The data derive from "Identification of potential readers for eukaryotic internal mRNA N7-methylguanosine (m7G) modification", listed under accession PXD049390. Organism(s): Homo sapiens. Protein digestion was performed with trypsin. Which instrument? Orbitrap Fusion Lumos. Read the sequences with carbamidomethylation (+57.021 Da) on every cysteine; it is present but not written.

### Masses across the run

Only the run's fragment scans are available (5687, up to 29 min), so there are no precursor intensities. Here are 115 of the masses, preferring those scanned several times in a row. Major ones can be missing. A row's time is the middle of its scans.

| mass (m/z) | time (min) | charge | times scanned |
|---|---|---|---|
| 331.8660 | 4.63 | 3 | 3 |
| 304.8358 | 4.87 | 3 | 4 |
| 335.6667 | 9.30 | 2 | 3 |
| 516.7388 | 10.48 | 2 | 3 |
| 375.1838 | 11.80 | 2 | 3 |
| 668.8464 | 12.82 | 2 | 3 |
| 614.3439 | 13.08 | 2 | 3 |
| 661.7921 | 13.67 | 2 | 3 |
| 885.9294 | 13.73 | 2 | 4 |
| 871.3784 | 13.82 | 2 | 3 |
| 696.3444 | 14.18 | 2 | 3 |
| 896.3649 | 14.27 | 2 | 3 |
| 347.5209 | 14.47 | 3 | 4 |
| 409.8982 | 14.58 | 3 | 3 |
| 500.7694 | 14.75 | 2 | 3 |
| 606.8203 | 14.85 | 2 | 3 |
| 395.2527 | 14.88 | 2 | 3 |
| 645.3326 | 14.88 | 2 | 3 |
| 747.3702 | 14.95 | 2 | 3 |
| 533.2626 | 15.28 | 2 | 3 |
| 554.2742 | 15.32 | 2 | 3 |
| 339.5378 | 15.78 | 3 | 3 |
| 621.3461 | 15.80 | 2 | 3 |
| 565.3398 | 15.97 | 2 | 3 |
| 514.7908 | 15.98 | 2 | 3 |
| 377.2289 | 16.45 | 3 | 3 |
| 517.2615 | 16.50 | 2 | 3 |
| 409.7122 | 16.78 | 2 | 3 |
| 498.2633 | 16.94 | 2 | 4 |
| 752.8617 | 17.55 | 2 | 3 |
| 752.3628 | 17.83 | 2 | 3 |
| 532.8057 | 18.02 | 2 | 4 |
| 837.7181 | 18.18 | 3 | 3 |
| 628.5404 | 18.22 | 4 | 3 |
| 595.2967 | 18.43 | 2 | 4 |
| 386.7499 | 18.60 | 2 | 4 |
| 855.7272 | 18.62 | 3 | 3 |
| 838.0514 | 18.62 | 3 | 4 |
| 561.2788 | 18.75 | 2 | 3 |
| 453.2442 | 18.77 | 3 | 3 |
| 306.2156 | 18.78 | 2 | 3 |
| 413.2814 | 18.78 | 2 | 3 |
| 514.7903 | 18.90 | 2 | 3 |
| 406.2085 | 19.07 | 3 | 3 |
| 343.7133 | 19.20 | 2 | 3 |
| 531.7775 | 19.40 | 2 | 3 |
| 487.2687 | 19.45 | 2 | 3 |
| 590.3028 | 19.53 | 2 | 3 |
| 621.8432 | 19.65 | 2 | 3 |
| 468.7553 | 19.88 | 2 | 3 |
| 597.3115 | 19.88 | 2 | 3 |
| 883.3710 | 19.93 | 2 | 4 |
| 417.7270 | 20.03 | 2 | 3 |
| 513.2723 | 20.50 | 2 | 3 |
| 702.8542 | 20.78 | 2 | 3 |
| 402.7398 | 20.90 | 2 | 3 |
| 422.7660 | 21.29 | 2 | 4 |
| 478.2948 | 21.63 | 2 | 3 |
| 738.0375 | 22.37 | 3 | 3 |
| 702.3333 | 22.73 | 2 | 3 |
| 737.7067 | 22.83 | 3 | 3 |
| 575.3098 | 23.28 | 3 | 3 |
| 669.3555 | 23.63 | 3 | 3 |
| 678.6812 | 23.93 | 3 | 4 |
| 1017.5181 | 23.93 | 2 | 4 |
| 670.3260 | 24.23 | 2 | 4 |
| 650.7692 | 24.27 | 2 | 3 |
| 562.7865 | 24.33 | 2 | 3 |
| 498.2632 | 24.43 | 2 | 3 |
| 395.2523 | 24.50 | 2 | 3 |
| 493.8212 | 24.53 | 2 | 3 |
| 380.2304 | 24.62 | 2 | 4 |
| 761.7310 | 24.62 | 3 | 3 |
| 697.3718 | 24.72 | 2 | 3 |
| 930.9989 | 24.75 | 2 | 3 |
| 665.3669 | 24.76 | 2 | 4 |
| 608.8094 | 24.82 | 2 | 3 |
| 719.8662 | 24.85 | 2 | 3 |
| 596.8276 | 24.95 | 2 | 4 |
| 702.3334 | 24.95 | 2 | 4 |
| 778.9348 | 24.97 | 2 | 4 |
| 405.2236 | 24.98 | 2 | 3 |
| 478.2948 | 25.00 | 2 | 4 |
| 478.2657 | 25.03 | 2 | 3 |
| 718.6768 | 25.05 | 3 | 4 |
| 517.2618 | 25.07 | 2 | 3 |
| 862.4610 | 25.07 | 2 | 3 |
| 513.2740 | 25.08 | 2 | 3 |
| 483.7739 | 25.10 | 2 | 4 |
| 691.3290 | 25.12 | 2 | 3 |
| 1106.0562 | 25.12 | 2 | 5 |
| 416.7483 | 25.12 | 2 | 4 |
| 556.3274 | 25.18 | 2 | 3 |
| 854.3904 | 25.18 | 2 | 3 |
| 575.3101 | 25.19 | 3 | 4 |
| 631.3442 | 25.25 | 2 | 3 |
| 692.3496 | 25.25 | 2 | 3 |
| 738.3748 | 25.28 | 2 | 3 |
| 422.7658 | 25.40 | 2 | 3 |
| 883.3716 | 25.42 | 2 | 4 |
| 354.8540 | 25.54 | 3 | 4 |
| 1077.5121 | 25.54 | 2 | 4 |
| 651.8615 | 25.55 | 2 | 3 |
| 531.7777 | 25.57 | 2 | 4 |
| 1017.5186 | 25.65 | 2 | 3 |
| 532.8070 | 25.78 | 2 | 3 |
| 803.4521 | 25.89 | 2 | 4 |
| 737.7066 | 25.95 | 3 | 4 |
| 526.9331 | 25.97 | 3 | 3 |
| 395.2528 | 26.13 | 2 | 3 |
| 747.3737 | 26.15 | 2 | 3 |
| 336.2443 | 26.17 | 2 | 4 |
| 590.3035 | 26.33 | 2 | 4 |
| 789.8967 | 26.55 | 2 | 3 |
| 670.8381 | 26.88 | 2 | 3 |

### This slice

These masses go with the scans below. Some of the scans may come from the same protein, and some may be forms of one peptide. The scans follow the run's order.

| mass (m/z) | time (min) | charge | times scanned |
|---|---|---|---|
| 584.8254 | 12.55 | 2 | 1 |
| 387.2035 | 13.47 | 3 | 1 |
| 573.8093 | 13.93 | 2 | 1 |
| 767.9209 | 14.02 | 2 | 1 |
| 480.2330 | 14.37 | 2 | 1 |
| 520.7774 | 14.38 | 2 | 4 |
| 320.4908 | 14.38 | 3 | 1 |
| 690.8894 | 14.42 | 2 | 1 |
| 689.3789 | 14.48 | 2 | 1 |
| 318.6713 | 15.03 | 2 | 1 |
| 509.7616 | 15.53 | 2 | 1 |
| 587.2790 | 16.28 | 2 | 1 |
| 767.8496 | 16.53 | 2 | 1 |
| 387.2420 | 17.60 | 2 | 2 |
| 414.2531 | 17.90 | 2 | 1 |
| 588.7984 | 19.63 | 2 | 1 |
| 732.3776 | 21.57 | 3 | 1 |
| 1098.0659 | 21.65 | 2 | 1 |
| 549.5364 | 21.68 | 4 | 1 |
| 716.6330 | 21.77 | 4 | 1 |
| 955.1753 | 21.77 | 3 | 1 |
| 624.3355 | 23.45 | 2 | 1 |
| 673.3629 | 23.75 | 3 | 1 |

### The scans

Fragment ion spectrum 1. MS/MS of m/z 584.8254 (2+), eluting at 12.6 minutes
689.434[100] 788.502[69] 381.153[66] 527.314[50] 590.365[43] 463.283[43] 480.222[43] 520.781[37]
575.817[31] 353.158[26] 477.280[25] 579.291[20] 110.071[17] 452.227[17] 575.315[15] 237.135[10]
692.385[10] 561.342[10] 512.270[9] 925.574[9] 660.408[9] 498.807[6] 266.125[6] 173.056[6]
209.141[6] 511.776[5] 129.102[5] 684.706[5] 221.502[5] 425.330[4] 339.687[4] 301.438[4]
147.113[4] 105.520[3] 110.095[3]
Peak labels: 110.071: imm(H), 129.102: y1-H2O, 147.113: y1, 173.056: b2, 209.141: internal-HV-CO, 237.135: internal-HV, 266.125: internal-GAH, 353.158: a4, 381.153: b4, 452.227: a5, 463.283: y8++, 477.280: y4, 480.222: b5, 498.807: y9++, 511.776: b10++, 527.314: y10++, 575.817: p-H2O++, 579.291: b6, 590.365: y5, 689.434: y6, 788.502: y7
What it could be:
1. DGAHVVISSRK - near certain
Source protein: Dehydrogenase/reductase SDR family member 2, mitochondrial (DHRS2, Q13268)

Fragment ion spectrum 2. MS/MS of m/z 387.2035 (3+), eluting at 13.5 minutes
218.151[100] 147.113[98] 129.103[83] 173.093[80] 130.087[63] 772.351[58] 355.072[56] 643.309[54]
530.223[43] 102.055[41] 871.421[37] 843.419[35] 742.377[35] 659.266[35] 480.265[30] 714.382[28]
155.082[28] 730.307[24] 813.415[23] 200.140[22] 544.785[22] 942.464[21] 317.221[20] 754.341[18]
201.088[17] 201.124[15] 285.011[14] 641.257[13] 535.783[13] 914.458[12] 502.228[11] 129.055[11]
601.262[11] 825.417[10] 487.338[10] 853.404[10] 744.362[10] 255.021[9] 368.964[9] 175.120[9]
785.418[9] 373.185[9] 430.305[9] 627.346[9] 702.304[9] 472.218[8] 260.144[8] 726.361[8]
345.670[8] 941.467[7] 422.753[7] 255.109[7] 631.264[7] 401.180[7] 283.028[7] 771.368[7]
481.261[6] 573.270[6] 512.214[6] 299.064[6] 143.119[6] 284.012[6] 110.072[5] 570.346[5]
Peak labels: 102.055: imm(E), 129.103: y1-H2O, 130.087: y1-NH3, 147.113: y1, 173.093: a2, 200.140: y2-H2O, 201.088: b2, 201.124: y2-NH3, 218.151: y2, 317.221: y3, 401.180: internal-EDR, 422.753: y7++, 430.305: y4, 472.218: b4, 480.265: y8++, 530.223: internal-EDRE, 535.783: y9-H2O++, 544.785: y9++, 573.270: a5, 601.262: b5, 730.307: b6, 914.458: a8, 942.464: b8
What it could be:
1. AEDREQ(+0.98)LVAK - near certain
Source protein: Dehydrogenase/reductase SDR family member 2, mitochondrial (DHRS2, Q13268)

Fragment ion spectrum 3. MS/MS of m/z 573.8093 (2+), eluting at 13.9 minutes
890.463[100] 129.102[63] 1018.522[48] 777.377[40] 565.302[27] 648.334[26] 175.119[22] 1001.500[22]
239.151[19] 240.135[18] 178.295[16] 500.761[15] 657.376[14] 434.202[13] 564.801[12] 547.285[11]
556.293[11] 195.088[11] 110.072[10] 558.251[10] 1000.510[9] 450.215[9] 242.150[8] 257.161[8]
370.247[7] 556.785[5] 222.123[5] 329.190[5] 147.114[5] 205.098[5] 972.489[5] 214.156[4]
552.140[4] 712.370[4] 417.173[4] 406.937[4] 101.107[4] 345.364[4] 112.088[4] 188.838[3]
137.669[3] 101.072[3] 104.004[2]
Peak labels: 101.072: imm(Q), 101.107: a1, 112.088: imm(R-NH3), 175.119: y1, 214.156: internal-QL-CO, 239.151: b2-H2O, 240.135: b2-NH3, 242.150: internal-QL, 257.161: b2, 370.247: b3, 417.173: y4-NH3, 434.202: y4, 500.761: y9-H2O++, 547.285: y5, 564.801: p-H2O++, 565.302: p-NH3++, 648.334: y6, 777.377: y7, 890.463: y8, 1000.510: y9-H2O, 1001.500: y9-NH3, 1018.522: y9
What it could be:
1. KQLETLSGDR - near certain
Source protein: Keratin, type II cytoskeletal 71 (KRT71, Q3SY84) (or a close relative), a common contaminant

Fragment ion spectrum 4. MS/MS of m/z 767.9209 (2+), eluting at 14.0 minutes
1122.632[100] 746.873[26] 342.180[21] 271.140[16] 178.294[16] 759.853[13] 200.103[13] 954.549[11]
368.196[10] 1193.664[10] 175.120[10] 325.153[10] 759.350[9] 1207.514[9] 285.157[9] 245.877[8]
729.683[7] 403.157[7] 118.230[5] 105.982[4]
Peak labels: 175.120: y1, 200.103: b2, 271.140: b3, 325.153: b4-NH3, 342.180: b4, 954.549: y9, 1122.632: y11, 1193.664: y12
What it could be:
1. AQAAAPASVPAQ(+0.98)APKR - likely
Source protein: Large ribosomal subunit protein eL29 (RPL29, P47914), if the peptide is right

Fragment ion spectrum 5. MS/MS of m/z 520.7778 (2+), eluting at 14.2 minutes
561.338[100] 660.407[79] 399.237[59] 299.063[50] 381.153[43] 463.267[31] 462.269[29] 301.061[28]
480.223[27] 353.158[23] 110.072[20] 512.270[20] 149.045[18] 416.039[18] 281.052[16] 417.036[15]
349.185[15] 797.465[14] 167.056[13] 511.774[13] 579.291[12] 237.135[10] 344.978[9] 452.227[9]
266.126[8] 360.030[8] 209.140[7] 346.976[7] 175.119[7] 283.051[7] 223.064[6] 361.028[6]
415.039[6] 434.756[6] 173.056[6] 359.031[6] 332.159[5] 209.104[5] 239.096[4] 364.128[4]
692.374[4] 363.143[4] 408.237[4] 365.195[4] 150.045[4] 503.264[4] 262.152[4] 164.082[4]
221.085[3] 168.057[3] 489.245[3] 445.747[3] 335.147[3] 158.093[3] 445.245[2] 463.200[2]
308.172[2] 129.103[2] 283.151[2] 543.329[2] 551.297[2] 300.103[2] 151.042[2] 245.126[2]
Against scan 1, the neutral mass is about 128.10 Da lighter. The peaks in common include that scan's b2, b4, b5 and b6. Moved by the same mass, divided by the ion's charge: scan 1's y4 to 349.185 (y3 here), y5 to 462.269 (y4 here), y6 to 561.338 (y5 here), y7 to 660.407 (y6 here), y8++ to 399.237 (y7++ here).
Peak labels: 110.072: imm(H), 158.093: y1-NH3, 173.056: b2, 175.119: y1, 209.104: internal-AH, 209.140: internal-HV-CO, 237.135: internal-HV, 245.126: y2-NH3, 262.152: y2, 266.126: internal-GAH, 308.172: internal-AHV, 332.159: y3-NH3, 349.185: y3, 353.158: a4, 363.143: b4-H2O, 365.195: internal-GAHV, 381.153: b4, 399.237: y7++, 434.756: y8++, 445.245: y4-NH3, 452.227: a5, 462.269: y4, 463.267: y9++, 480.223: b5, 511.774: p-H2O++, 512.270: p-NH3++, 543.329: y5-H2O, 551.297: a6, 561.338: y5, 579.291: b6, 660.407: y6, 692.374: b7, 797.465: y7
What it could be:
1. DGAHVVISSR - near certain
Source protein: Dehydrogenase/reductase SDR family member 2, mitochondrial (DHRS2, Q13268)

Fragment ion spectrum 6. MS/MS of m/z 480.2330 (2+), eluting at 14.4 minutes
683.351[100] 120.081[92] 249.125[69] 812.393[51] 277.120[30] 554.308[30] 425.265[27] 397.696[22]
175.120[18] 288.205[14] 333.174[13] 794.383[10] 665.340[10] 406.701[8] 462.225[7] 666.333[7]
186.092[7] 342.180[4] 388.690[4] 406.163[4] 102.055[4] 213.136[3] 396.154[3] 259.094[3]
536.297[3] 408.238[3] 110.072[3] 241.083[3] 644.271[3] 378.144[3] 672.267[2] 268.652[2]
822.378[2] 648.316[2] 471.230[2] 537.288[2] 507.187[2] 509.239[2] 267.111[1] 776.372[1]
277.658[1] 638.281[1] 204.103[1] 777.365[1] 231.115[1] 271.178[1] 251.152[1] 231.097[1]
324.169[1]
Peak labels: 102.055: imm(E), 110.072: imm(H), 120.081: imm(F), 175.120: y1, 231.097: internal-EE-CO, 241.083: internal-EE-H2O, 249.125: a2, 251.152: internal-LH, 259.094: internal-EE, 268.652: y4-H2O++, 277.120: b2, 277.658: y4++, 333.174: y5-H2O++, 342.180: y5++, 397.696: y6-H2O++, 406.163: b3, 406.701: y6++, 408.238: y3-NH3, 425.265: y3, 471.230: p-H2O++, 509.239: internal-EELH, 536.297: y4-H2O, 554.308: y4, 665.340: y5-H2O, 683.351: y5, 794.383: y6-H2O, 812.393: y6
What it could be:
1. FEEELHR - toss-up
2. EFEEHLR - long shot
3. EFEELHR - long shot

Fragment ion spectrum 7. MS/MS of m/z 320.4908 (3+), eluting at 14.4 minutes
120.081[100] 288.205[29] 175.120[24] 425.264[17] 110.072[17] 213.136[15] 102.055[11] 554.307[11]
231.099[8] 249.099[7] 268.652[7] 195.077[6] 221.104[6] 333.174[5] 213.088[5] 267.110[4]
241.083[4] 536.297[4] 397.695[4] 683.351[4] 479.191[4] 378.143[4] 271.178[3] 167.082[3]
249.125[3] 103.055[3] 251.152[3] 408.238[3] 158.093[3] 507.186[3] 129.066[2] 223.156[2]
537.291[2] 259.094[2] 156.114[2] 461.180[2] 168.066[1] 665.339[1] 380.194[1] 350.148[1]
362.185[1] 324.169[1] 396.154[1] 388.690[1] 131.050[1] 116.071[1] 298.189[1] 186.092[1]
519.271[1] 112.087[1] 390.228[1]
Peak labels: 102.055: a1, 110.072: imm(H), 112.087: imm(R-NH3), 120.081: imm(F), 158.093: y1-NH3, 175.120: y1, 213.136: y3++, 223.156: internal-HL-CO, 231.099: internal-EE-CO, 241.083: internal-EE-H2O, 249.099: internal-EH-H2O, 249.125: a2, 251.152: internal-HL, 259.094: internal-EE, 267.110: internal-EH, 268.652: y4-H2O++, 271.178: y2-NH3, 288.205: y2, 333.174: y5-H2O++, 362.185: internal-EHL-H2O, 378.143: internal-EEH-H2O, 380.194: internal-EHL, 396.154: internal-EEH, 408.238: y3-NH3, 425.264: y3, 536.297: y4-H2O, 554.307: y4, 665.339: y5-H2O, 683.351: y5
What it could be:
1. EFEEHLR - toss-up
2. EFEELHR - long shot

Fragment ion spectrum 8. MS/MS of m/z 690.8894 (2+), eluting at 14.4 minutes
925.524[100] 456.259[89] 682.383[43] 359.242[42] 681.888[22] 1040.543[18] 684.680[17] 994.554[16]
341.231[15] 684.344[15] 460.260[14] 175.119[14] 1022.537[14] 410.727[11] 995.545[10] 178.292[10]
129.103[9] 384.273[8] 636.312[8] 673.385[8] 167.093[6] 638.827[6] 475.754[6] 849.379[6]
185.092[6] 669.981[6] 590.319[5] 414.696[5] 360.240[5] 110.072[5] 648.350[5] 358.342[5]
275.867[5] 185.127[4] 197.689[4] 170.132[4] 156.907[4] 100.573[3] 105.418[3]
Peak labels: 110.072: imm(H), 175.119: y1, 185.127: b2, 341.231: b3, 410.727: b8++, 456.259: b4, 460.260: b9++, 590.319: y11-NH3++, 681.888: p-H2O++, 682.383: p-NH3++, 925.524: y9, 1022.537: y10-H2O, 1040.543: y10
What it could be:
1. LARDGAHVVISSR - near certain
Source protein: Dehydrogenase/reductase SDR family member 2, mitochondrial (DHRS2, Q13268)

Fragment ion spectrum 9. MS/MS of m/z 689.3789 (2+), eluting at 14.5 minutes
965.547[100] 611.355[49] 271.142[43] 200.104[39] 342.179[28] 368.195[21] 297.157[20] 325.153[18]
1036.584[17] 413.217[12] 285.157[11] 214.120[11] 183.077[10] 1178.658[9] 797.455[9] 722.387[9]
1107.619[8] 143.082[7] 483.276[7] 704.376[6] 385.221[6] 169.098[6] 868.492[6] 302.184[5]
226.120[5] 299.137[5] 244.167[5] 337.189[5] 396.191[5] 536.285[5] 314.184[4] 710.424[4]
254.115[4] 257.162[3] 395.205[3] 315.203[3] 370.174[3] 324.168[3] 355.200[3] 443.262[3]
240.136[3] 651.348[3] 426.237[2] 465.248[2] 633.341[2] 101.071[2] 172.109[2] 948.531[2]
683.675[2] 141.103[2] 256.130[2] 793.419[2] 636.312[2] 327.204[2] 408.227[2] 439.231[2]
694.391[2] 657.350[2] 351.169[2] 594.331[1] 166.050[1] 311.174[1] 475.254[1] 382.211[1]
Peak labels: 101.071: imm(Q), 141.103: internal-AP-CO, 143.082: internal-AA, 169.098: internal-AP, 172.109: a2, 183.077: b2-NH3, 200.104: b2, 214.120: internal-AAA, 240.136: internal-AAP, 244.167: y2, 254.115: b3-NH3, 256.130: internal-PAS, 271.142: b3, 297.157: internal-PAQ, 311.174: internal-AAAP, 314.184: a4, 315.203: y3, 324.168: b4-H2O, 325.153: b4-NH3, 342.179: b4, 355.200: internal-PASV, 368.195: internal-PAQA, 385.221: a5, 395.205: b5-H2O, 396.191: b5-NH3, 413.217: b5, 426.237: y4-NH3, 443.262: y4, 465.248: internal-PAQAP, 483.276: y10++, 594.331: y6-NH3, 611.355: y6, 710.424: y7, 797.455: y8, 868.492: y9, 965.547: y10, 1036.584: y11, 1107.619: y12, 1178.658: y13
What it could be:
1. AQAAAPASVPAQAPK - near certain
Source protein: Large ribosomal subunit protein eL29 (RPL29, P47914)

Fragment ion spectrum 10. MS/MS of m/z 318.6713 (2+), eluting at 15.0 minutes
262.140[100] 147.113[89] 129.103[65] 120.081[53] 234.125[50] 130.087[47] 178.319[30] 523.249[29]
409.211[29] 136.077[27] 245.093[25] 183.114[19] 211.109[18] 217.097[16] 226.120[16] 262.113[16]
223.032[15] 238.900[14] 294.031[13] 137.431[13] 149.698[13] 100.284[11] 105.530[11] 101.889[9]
Peak labels: 120.081: imm(F), 129.103: a2, 262.140: y3
What it could be:
1. VGFATAA - toss-up
Source protein: Gastricsin (PGC, P20142), if the peptide is right

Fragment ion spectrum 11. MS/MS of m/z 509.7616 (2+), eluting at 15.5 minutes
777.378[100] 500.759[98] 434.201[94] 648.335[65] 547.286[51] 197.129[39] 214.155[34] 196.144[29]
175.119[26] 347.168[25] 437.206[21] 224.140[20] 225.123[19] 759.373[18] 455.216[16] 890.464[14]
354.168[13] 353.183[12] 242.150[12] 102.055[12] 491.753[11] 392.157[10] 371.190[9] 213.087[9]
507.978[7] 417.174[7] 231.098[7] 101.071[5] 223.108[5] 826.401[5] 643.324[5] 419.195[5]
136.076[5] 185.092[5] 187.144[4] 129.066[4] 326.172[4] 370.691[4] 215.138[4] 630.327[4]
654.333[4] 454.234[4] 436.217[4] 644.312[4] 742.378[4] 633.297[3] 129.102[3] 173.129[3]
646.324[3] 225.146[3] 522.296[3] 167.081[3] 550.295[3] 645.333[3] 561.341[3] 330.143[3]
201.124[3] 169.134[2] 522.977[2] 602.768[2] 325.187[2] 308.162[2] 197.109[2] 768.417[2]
Against scan 3, the neutral mass is about 128.10 Da lighter. The peaks in common include that scan's y1, y4, y5, y6, y7 and y8. Shifted by that mass: scan 3's b3 to 242.150 (b2 here).
Peak labels: 101.071: a1, 102.055: imm(E), 173.129: internal-LS-CO, 175.119: y1, 187.144: internal-TL-CO, 197.129: internal-TL-H2O, 201.124: internal-LS, 213.087: internal-ET-H2O, 214.155: a2, 215.138: internal-TL, 224.140: b2-H2O, 225.123: b2-NH3, 231.098: internal-ET, 242.150: b2, 330.143: y3-NH3, 347.168: y3, 353.183: b3-H2O, 354.168: b3-NH3, 371.190: b3, 417.174: y4-NH3, 434.201: y4, 454.234: b4-H2O, 455.216: b4-NH3, 500.759: p-H2O++, 547.286: y5, 630.327: y6-H2O, 648.335: y6, 759.373: y7-H2O, 777.378: y7, 826.401: b8-H2O, 890.464: y8
What it could be:
1. QLETLSGDR - near certain
Source protein: Keratin, type II cytoskeletal 71 (KRT71, Q3SY84) (or a close relative), a common contaminant

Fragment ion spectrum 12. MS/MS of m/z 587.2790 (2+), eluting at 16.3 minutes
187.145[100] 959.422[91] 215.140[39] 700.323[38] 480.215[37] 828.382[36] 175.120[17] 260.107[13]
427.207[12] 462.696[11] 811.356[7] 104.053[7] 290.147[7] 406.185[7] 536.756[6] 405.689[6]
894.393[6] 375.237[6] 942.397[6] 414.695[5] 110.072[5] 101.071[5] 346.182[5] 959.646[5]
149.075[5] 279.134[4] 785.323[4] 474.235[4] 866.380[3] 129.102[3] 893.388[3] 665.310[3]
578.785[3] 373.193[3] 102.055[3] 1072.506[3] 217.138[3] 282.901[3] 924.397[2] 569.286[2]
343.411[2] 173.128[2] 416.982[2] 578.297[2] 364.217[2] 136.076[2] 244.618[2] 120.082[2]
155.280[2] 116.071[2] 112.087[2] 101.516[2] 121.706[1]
Peak labels: 101.071: imm(Q), 104.053: imm(M), 110.072: imm(H), 112.087: imm(R-NH3), 175.120: y1, 187.145: a2, 215.140: b2, 260.107: internal-MQ, 290.147: y2, 346.182: b3, 373.193: internal-IMQ, 405.689: y6-H2O++, 406.185: y6-NH3++, 414.695: y6++, 427.207: y3, 474.235: b4, 480.215: y7++, 536.756: y8++, 700.323: y5, 811.356: y6-NH3, 828.382: y6, 942.397: y7-NH3, 959.422: y7, 1072.506: y8
What it could be:
1. TIMQLCHDR - near certain
Source protein: DNA-directed RNA polymerases I, II, and III subunit RPABC1 (POLR2E, P19388)

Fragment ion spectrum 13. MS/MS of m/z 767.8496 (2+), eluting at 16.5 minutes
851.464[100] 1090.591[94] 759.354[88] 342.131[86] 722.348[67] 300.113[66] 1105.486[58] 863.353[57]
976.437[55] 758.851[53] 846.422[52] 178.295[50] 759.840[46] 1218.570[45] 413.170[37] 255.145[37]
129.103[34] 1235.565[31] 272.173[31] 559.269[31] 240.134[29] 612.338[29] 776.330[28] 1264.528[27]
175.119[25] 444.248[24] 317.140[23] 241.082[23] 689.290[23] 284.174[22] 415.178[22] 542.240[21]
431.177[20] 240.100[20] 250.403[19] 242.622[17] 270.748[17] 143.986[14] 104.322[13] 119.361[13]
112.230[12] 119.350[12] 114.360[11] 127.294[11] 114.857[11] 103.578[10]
Peak labels: 175.119: y1, 255.145: y2-NH3, 272.173: y2, 300.113: b2-NH3, 317.140: b2, 415.178: y3-NH3, 542.240: b4-NH3, 559.269: b4, 689.290: y5, 758.851: p-H2O++, 759.354: p-H2O++ isotope, 776.330: y6, 846.422: b7, 863.353: y7, 976.437: y8, 1105.486: y9, 1218.570: y10
What it could be:
1. CRIEISSPCCPR - near certain
Source protein: Keratinocyte proline-rich protein (KPRP, Q5T749) (or a close relative), a common contaminant

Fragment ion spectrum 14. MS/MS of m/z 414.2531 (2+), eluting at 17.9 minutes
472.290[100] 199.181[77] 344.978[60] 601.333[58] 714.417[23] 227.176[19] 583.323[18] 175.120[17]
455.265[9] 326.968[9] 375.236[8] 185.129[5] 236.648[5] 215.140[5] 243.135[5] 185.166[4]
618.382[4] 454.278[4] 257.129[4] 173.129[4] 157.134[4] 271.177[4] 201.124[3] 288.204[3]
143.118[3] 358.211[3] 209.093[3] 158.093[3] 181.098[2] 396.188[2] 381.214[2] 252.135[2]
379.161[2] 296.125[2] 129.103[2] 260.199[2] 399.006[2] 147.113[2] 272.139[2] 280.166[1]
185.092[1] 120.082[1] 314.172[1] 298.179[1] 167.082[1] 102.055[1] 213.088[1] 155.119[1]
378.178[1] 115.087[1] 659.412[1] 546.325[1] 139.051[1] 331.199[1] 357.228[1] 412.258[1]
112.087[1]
Peak labels: nothing assigned
What it could be: unassigned

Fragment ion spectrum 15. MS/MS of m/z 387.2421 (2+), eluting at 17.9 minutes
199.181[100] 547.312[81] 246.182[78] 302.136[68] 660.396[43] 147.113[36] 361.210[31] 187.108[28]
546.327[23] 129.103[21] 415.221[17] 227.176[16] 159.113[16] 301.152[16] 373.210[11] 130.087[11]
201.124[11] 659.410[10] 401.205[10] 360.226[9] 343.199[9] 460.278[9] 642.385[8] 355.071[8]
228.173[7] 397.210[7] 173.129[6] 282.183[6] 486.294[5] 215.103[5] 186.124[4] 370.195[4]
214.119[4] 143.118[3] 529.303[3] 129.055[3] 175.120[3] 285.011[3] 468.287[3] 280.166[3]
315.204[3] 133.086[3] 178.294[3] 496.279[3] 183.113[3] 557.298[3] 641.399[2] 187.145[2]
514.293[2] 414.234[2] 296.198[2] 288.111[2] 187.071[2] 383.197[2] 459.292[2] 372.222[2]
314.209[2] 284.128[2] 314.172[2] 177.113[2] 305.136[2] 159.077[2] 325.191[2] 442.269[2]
Peak labels: 129.103: y1-H2O, 130.087: y1-NH3, 147.113: y1, 159.113: internal-SV-CO, 173.129: internal-LS-CO, 183.113: internal-LS-H2O, 187.108: internal-SV, 199.181: a2, 201.124: internal-LS, 215.103: internal-VN(+0.98), 227.176: b2, 228.173: y2-H2O, 246.182: y2, 284.128: internal-SVN(+0.98)-H2O, 296.198: b3-H2O, 302.136: internal-SVN(+0.98), 314.172: internal-VN(+0.98)V, 314.209: b3, 343.199: y3-H2O, 361.210: y3, 401.205: internal-SVN(+0.98)V, 415.221: internal-LSVN(+0.98), 442.269: y4-H2O, 460.278: y4, 529.303: y5-H2O, 547.312: y5, 642.385: y6-H2O, 660.396: y6
What it could be:
1. ILSVN(+0.98)VK - near certain
Source protein: Dehydrogenase/reductase SDR family member 2, mitochondrial (DHRS2, Q13268) (or a close relative)

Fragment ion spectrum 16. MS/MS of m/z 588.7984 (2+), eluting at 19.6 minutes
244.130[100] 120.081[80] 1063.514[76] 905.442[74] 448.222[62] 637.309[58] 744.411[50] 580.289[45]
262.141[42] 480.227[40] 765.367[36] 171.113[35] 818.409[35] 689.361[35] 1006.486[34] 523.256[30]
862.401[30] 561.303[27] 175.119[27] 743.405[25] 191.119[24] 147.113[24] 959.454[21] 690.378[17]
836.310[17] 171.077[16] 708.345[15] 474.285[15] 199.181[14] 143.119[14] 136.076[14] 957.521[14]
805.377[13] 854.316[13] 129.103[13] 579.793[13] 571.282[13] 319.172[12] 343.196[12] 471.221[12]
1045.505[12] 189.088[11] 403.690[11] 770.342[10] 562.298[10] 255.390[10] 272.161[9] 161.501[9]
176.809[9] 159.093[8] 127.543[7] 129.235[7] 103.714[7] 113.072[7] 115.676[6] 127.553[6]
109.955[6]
Peak labels: 129.103: y1-H2O, 143.119: a2, 147.113: y1, 159.093: imm(W), 171.077: internal-TS-H2O, 171.113: b2, 189.088: internal-TS, 244.130: y2-H2O, 262.141: y2, 272.161: b3, 448.222: y3, 523.256: y9-H2O++, 561.303: y4, 579.793: p-H2O++, 580.289: p-NH3++, 689.361: y5, 818.409: y6, 905.442: y7, 1006.486: y8, 1045.505: y9-H2O, 1063.514: y9
What it could be:
1. LGTSEQIWDK - near certain
Source protein: Dehydrogenase/reductase SDR family member 2, mitochondrial (DHRS2, Q13268)

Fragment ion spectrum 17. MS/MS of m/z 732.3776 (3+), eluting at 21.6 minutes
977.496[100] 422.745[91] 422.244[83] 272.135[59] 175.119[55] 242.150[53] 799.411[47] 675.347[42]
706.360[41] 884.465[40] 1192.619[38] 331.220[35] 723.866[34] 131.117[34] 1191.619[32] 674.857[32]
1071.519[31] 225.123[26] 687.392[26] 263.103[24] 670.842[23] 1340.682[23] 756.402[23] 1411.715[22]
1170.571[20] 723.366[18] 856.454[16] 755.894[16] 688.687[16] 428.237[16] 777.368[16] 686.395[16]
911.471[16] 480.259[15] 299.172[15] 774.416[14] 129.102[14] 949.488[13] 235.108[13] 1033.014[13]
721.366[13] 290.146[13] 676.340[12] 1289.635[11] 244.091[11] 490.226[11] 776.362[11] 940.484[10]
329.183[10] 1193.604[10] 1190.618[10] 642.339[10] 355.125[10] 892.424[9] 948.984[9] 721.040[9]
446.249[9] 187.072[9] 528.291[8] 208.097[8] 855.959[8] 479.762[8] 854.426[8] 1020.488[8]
Peak labels: 175.119: y1, 187.072: internal-GE, 225.123: b2-NH3, 242.150: b2, 244.091: internal-GEG, 272.135: y2-H2O, 290.146: y2, 299.172: b3, 329.183: internal-KAE, 490.226: y4, 670.842: y12++, 675.347: y6, 706.360: y13++, 755.894: y14++, 756.402: y7-H2O, 774.416: y7, 799.411: y15++, 855.959: y16++, 856.454: y16++ isotope, 884.465: y17++, 911.471: y8, 948.984: y18++, 949.488: y18++ isotope, 977.496: y19++, 1033.014: y20-NH3++, 1170.571: y10, 1340.682: y12, 1411.715: y13
What it could be:
1. LQGEGLSVAGIVCHVGKAEDR - near certain
Source protein: Dehydrogenase/reductase SDR family member 2, mitochondrial (DHRS2, Q13268)

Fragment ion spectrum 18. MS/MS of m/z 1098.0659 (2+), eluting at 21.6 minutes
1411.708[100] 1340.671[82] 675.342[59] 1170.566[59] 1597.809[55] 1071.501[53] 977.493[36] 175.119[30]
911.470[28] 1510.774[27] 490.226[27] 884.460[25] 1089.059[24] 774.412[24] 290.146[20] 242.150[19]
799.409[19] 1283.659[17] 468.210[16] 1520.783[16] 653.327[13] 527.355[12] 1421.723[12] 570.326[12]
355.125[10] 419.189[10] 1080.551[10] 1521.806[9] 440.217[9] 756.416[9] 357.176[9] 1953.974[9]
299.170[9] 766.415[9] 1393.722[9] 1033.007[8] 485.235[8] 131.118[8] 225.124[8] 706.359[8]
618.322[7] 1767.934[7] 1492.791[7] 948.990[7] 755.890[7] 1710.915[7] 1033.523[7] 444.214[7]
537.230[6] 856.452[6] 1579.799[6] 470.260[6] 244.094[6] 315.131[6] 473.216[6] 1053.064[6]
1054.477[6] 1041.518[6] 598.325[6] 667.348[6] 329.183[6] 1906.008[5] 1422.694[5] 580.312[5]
The same neutral mass as scan 17, in a different charge state and at about the same time. Recurring here: that scan's y12, y13, y13++, y14++, y15++, y17++, y18++ and y19++.
Peak labels: 175.119: y1, 225.124: b2-NH3, 242.150: b2, 244.094: internal-GEG, 290.146: y2, 299.170: b3, 315.131: internal-QGE, 329.183: internal-KAE, 357.176: internal-GEGL, 419.189: y3, 468.210: b5-NH3, 485.235: b5, 490.226: y4, 570.326: a6, 580.312: b6-H2O, 598.325: b6, 618.322: y5, 667.348: b7-H2O, 675.342: y6, 706.359: y13++, 755.890: y14++, 766.415: b8-H2O, 774.412: y7, 799.409: y15++, 884.460: y17++, 911.470: y8, 948.990: y18++, 977.493: y19++, 1033.007: y20-NH3++, 1041.518: y20++, 1054.477: y9-NH3, 1071.501: y9, 1089.059: p-H2O++, 1170.566: y10, 1283.659: y11, 1340.671: y12, 1393.722: a14, 1411.708: y13, 1421.723: b14, 1492.791: a15, 1510.774: y14, 1520.783: b15, 1579.799: y15-H2O, 1597.809: y15, 1710.915: y16, 1767.934: y17, 1906.008: b19, 1953.974: y19
What it could be:
1. LQGEGLSVAGIVCHVGKAEDR - near certain
Source protein: Dehydrogenase/reductase SDR family member 2, mitochondrial (DHRS2, Q13268)

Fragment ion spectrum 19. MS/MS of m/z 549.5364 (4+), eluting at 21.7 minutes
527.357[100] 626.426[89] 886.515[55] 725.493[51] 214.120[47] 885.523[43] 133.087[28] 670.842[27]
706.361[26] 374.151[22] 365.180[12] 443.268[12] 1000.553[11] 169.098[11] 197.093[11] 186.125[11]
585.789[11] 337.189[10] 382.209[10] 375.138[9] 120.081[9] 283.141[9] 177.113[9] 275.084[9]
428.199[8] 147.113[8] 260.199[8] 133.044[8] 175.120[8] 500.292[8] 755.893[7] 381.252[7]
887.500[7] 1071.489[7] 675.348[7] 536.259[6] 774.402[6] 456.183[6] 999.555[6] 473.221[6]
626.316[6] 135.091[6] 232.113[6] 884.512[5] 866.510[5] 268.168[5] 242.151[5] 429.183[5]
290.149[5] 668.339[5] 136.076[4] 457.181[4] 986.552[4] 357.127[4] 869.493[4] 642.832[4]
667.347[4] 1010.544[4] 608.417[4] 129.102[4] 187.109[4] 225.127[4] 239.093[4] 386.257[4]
Same neutral mass as scan 18, at another charge and at about the same time. Recurring here: that scan's b2, y1, y2, y6, y7, y9, y13++ and y14++.
Peak labels: 133.044: imm(C(cam)), 175.120: y1, 225.127: b2-NH3, 242.151: b2, 290.149: y2, 536.259: y9++, 585.789: y10++, 667.347: b7-H2O, 670.842: y12++, 675.348: y6, 706.361: y13++, 755.893: y14++, 774.402: y7, 1071.489: y9
What it could be:
1. LQGEGLSVAGIVCHVGKAEDR - very likely
Source protein: Dehydrogenase/reductase SDR family member 2, mitochondrial (DHRS2, Q13268)
Looks chimeric with: VNCVVPGIIK (2+, m/z 549.82): 147.113: y1, 214.120: b2, 260.199: y2, 374.151: b3, 473.221: b4, 527.357: y5, 626.426: y6, 725.493: y7, 885.523: y8

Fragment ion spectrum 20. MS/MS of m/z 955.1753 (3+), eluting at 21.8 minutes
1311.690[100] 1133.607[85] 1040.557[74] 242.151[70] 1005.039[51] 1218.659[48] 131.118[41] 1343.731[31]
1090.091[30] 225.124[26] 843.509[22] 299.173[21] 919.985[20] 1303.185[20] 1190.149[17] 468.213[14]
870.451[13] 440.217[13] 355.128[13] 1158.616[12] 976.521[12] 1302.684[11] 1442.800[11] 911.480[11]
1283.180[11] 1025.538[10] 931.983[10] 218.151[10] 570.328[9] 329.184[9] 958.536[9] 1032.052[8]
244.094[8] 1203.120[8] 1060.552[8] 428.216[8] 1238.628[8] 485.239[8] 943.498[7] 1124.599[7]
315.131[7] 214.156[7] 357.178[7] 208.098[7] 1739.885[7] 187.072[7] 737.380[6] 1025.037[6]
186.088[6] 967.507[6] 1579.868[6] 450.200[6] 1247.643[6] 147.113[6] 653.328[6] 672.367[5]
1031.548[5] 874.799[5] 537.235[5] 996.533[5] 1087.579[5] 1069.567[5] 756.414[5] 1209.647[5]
Compared with scan 18, this peptide measures about 668.39 Da heavier. Shared peaks include that scan's b2, b3 and b5. Moved by the same mass: that scan's y1 to 843.509 (y7 here), y2 to 958.536 (y8 here), y3 to 1087.579 (y9 here), y4 to 1158.616 (y10 here), y6 to 1343.731 (y12 here).
Peak labels: 147.113: y1, 186.088: internal-QG, 187.072: internal-GE, 214.156: a2, 218.151: y2, 225.124: b2-NH3, 242.151: b2, 244.094: internal-GEG, 299.173: b3, 315.131: internal-QGE, 329.184: internal-KAE, 357.178: internal-GEGL, 428.216: b4, 468.213: b5-NH3, 485.239: b5, 672.367: y12++, 843.509: y7, 870.451: y15++, 874.799: y25+++, 919.985: y16++, 958.536: y8, 976.521: y17++, 996.533: y18-NH3++, 1005.039: y18++, 1031.548: y19-H2O++, 1032.052: y19-NH3++, 1040.557: y19++, 1069.567: y9-H2O, 1087.579: y9, 1090.091: y20++, 1124.599: y21-H2O++, 1133.607: y21++, 1158.616: y10, 1190.149: y22++, 1209.647: y23-H2O++, 1218.659: y23++, 1283.180: y24++, 1302.684: y25-H2O++, 1303.185: y25-NH3++, 1311.690: y25++, 1343.731: y12, 1442.800: y13, 1579.868: y14, 1739.885: y15
What it could be:
1. LQGEGLSVAGIVCHVGKAEDREQLVAK - near certain
Source protein: Dehydrogenase/reductase SDR family member 2, mitochondrial (DHRS2, Q13268)

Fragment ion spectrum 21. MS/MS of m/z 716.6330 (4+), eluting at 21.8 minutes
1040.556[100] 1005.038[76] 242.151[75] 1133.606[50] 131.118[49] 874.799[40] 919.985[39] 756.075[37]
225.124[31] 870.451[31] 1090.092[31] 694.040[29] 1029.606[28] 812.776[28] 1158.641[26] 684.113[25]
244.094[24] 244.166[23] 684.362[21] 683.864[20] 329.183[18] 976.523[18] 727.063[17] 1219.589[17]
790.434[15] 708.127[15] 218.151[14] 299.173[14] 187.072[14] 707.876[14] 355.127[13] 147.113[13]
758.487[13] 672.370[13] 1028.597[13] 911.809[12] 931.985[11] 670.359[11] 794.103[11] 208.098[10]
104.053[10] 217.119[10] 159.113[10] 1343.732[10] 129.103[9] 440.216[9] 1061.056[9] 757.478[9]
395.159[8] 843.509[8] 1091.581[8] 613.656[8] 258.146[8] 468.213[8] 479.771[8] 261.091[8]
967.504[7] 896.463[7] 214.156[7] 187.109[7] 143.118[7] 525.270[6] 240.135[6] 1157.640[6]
The same neutral mass as scan 20, at another charge and at about the same time. The peaks in common include that scan's y15++, y16++, y17++, y18++, y19++, y20++, y21++ and y25+++.
Peak labels: 129.103: y1-H2O, 147.113: y1, 159.113: y3++, 187.072: internal-GE, 187.109: internal-SV, 214.156: a2, 218.151: y2, 225.124: b2-NH3, 240.135: internal-GLS-H2O, 242.151: b2, 244.094: internal-GEG, 258.146: internal-GLS, 299.173: b3, 329.183: internal-KAE, 468.213: b5-NH3, 479.771: y8++, 613.656: y16+++, 670.359: y18+++, 672.370: y12++, 694.040: y19+++, 727.063: y20+++, 756.075: y21+++, 790.434: y14++, 812.776: y23+++, 843.509: y7, 870.451: y15++, 874.799: y25+++, 919.985: y16++, 976.523: y17++, 1005.038: y18++, 1040.556: y19++, 1090.092: y20++, 1133.606: y21++, 1343.732: y12
What it could be:
1. LQGEGLSVAGIVCHVGKAEDREQLVAK - near certain
Source protein: Dehydrogenase/reductase SDR family member 2, mitochondrial (DHRS2, Q13268)

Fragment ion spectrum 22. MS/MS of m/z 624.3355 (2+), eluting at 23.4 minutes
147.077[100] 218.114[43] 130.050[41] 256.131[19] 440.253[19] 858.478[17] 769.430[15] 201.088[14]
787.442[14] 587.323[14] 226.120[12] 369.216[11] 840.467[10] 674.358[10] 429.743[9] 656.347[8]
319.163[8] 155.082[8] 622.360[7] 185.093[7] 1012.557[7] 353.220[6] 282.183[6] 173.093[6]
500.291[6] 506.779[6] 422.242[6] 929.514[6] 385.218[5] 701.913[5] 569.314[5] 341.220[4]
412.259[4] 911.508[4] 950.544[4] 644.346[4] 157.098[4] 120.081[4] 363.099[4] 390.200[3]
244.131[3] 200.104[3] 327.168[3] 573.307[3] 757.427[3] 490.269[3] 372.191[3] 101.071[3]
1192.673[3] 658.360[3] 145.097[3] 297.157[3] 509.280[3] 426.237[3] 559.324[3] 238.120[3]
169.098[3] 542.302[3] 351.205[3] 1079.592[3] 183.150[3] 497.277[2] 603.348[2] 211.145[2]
Peak labels: 101.071: imm(Q), 120.081: imm(F), 130.050: y1-NH3, 145.097: internal-AT-CO, 147.077: y1, 155.082: internal-AT-H2O, 157.098: a2, 169.098: internal-PA, 173.093: internal-AT, 185.093: b2, 200.104: y2-H2O, 201.088: y2-NH3, 218.114: y2, 226.120: internal-AAT-H2O, 238.120: b3-H2O, 244.131: internal-AAT, 256.131: b3, 282.183: internal-PAL, 319.163: y3, 341.220: a4, 351.205: b4-H2O, 353.220: internal-PALA, 369.216: b4, 372.191: y4-H2O, 390.200: y4, 412.259: a5, 422.242: b5-H2O, 440.253: b5, 500.291: internal-PALAF, 559.324: a6, 569.314: b6-H2O, 587.323: b6, 656.347: b7-H2O, 674.358: b7, 769.430: b8-H2O, 787.442: b8, 840.467: b9-H2O, 858.478: b9, 911.508: b10-H2O, 929.514: b10, 1012.557: b11-H2O
What it could be:
1. SPALAFSLAATAQ - near certain
Source protein: KH domain-containing RNA-binding protein QKI (QKI, Q96PU8)

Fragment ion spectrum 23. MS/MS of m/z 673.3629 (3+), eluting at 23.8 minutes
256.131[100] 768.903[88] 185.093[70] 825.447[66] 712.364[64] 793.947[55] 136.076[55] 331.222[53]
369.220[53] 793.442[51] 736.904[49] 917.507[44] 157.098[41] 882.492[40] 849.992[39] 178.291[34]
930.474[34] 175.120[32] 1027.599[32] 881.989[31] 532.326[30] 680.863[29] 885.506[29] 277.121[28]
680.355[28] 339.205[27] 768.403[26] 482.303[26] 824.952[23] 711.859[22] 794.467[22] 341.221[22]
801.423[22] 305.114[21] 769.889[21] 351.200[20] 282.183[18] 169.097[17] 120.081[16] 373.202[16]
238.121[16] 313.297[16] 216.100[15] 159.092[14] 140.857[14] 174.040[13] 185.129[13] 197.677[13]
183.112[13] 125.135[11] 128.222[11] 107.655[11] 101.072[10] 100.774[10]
Peak labels: 101.072: imm(Q), 136.076: imm(Y), 157.098: a2, 169.097: internal-PA, 175.120: y1, 185.093: b2, 185.129: internal-AL, 216.100: internal-SQ, 238.121: b3-H2O, 256.131: b3, 282.183: internal-PAL, 331.222: y2, 341.221: a4, 351.200: b4-H2O, 369.220: b4, 482.303: b5, 712.364: y11++, 736.904: y12-CH4SO++, 768.903: y12++, 793.442: b8-NH3, 825.447: y13++, 849.992: y14-CH4SO++, 881.989: y14++, 882.492: y14++ isotope, 885.506: y15-CH4SO++, 917.507: y15++
What it could be:
1. SPALLLSQLLPYM(+15.99)EN(+0.98)RR - very likely
2. SPALLLSQ(+0.98)LLPYM(+15.99)ENRR - long shot
Source protein: Dehydrogenase/reductase SDR family member 2, mitochondrial (DHRS2, Q13268)

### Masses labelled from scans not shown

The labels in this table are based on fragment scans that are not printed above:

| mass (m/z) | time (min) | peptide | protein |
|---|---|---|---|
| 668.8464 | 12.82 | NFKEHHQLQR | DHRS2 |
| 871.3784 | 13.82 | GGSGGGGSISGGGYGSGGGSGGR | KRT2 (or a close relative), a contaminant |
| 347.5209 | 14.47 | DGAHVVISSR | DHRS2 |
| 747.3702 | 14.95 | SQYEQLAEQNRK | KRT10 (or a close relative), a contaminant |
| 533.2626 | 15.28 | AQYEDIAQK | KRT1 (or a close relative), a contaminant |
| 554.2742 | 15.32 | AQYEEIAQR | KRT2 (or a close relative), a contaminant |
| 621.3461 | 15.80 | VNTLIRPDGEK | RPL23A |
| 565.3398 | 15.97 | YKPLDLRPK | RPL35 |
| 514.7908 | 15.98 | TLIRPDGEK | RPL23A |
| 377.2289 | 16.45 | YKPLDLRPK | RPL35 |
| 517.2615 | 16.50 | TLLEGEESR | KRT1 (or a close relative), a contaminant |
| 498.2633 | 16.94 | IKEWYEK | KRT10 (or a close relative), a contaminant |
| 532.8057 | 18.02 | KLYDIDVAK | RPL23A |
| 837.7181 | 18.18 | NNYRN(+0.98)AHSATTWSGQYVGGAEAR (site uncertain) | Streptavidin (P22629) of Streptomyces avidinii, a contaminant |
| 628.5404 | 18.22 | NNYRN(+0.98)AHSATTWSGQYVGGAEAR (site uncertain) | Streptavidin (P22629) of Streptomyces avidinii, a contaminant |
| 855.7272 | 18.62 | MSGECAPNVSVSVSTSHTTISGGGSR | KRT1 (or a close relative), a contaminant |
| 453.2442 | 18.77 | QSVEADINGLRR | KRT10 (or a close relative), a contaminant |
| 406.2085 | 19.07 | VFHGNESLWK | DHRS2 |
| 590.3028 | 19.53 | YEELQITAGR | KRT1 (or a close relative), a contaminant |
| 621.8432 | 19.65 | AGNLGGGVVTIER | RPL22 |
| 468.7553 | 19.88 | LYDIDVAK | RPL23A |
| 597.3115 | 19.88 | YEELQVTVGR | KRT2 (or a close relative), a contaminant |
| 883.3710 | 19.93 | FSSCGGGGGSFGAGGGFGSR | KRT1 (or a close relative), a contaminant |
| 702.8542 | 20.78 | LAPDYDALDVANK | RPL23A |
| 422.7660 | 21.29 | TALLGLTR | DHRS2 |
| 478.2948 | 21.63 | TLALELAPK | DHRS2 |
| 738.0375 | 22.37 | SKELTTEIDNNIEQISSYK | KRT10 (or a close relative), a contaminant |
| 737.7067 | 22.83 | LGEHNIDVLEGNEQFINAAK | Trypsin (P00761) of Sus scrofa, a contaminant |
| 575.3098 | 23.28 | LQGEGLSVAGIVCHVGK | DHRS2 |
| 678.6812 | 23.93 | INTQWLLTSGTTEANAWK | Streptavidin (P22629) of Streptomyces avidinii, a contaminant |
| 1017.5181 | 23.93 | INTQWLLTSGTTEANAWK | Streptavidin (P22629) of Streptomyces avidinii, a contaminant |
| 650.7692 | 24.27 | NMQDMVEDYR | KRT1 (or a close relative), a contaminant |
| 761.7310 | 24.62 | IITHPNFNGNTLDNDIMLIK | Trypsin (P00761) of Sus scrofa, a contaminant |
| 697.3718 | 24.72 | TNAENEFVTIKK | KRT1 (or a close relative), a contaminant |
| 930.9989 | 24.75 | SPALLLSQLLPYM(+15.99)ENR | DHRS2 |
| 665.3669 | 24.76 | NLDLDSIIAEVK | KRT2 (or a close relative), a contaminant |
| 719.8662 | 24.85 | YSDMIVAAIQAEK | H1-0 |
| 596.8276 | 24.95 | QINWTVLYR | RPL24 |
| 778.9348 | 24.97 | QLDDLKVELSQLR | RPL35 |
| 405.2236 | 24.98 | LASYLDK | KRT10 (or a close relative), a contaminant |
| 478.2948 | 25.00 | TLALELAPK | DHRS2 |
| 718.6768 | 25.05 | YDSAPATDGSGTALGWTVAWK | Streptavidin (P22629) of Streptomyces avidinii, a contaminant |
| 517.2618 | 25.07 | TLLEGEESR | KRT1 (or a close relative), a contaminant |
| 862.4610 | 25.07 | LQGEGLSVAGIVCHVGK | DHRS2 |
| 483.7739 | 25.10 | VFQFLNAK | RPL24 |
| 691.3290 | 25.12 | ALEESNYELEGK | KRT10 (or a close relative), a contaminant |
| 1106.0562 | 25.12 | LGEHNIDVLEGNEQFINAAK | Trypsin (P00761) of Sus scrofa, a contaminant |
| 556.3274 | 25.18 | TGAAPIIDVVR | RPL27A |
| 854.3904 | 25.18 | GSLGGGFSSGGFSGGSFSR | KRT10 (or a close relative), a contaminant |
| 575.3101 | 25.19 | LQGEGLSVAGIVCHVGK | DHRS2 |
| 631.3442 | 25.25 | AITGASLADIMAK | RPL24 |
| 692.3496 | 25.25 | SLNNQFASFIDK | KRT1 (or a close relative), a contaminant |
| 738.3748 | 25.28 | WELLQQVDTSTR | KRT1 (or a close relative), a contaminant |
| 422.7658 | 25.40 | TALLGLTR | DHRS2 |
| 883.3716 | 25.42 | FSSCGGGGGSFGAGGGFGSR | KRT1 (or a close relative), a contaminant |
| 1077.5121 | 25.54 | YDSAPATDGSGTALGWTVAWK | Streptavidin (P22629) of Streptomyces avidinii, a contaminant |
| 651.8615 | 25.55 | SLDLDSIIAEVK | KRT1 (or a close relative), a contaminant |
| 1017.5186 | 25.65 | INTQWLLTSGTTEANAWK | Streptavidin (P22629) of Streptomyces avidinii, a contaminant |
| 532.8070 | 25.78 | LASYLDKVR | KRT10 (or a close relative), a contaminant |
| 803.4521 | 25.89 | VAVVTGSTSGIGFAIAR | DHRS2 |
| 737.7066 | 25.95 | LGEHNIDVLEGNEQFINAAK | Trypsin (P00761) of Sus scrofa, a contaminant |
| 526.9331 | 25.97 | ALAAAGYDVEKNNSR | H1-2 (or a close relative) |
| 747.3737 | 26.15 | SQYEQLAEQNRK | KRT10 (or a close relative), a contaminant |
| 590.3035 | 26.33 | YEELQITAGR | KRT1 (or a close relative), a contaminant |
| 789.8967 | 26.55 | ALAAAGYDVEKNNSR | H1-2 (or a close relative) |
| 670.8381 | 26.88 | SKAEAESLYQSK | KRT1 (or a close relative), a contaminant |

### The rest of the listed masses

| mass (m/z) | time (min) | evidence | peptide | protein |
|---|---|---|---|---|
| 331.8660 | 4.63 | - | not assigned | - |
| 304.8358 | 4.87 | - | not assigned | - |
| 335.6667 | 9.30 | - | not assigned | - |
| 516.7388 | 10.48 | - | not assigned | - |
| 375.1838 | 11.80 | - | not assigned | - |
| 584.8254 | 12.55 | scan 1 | DGAHVVISSRK | DHRS2 |
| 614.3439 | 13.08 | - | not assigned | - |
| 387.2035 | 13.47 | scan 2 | AEDREQ(+0.98)LVAK | DHRS2 |
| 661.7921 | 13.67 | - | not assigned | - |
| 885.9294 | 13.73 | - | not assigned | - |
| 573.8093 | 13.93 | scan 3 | KQLETLSGDR | KRT71 (or a close relative), a contaminant |
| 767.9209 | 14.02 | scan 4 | AQAAAPASVPAQ(+0.98)APKR (uncertain) | RPL29, if the peptide is right |
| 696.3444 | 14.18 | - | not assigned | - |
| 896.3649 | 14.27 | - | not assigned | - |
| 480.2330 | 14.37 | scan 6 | FEEELHR (uncertain) | - |
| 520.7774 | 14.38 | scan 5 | DGAHVVISSR | DHRS2 |
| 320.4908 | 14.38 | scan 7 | EFEEHLR (uncertain) | - |
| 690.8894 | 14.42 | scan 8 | LARDGAHVVISSR | DHRS2 |
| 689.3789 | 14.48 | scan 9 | AQAAAPASVPAQAPK | RPL29 |
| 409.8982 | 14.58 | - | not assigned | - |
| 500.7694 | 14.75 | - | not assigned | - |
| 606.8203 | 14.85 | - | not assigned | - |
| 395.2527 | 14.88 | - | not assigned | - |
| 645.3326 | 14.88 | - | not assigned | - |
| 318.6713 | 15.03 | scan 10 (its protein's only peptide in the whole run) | VGFATAA (uncertain) | PGC, if the peptide is right (rests on one peptide) |
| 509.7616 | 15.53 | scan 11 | QLETLSGDR | KRT71 (or a close relative), a contaminant |
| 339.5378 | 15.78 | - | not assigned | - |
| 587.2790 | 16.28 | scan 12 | TIMQLCHDR | POLR2E |
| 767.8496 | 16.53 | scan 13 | CRIEISSPCCPR | KPRP (or a close relative), a contaminant |
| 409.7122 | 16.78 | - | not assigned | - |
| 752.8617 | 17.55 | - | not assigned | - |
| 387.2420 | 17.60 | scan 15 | ILSVN(+0.98)VK | DHRS2 (or a close relative) |
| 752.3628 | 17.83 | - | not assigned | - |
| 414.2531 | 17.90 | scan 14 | not assigned | - |
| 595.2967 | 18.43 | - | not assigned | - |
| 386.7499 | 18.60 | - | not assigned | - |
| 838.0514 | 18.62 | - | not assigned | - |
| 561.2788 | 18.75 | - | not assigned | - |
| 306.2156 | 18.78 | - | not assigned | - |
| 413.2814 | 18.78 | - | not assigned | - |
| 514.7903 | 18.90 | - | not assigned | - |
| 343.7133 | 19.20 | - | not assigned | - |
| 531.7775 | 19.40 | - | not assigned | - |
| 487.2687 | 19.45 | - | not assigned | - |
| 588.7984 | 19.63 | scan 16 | LGTSEQIWDK | DHRS2 |
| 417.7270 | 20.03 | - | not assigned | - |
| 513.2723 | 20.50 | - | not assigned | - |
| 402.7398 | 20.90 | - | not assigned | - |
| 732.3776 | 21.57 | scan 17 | LQGEGLSVAGIVCHVGKAEDR | DHRS2 |
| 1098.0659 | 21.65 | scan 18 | LQGEGLSVAGIVCHVGKAEDR | DHRS2 |
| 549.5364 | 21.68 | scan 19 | LQGEGLSVAGIVCHVGKAEDR | DHRS2 |
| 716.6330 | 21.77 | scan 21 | LQGEGLSVAGIVCHVGKAEDREQLVAK | DHRS2 |
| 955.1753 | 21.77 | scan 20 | LQGEGLSVAGIVCHVGKAEDREQLVAK | DHRS2 |
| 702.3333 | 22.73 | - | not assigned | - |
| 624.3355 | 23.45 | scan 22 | SPALAFSLAATAQ | QKI |
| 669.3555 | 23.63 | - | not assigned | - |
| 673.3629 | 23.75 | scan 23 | SPALLLSQLLPYM(+15.99)EN(+0.98)RR (site uncertain) | DHRS2 |
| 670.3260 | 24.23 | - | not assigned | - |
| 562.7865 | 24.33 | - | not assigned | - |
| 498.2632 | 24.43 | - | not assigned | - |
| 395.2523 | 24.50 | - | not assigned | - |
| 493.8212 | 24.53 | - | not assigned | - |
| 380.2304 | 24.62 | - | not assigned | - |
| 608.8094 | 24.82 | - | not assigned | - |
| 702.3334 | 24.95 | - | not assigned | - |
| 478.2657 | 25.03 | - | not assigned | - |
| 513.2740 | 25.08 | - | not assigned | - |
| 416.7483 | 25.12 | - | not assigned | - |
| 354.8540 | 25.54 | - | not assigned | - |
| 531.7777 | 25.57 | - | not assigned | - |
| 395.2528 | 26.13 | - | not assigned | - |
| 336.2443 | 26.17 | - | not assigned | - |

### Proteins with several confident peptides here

- Scans 1, 2, 5, 8, 15, 16, 17, 18, 19, 20, 21 and 23: 9 peptides of Dehydrogenase/reductase SDR family member 2, mitochondrial (DHRS2, Q13268). These scans cover residues 56-69, 80-106 and 131-164 of its 280 residues. 1 of the peptides could also come from a close relative.
- Scans 3 and 11: 2 peptides of Keratin, type II cytoskeletal 71 (KRT71, Q3SY84), a common contaminant. These scans cover residues 190-199 of its 523 residues. Each could also come from a close relative.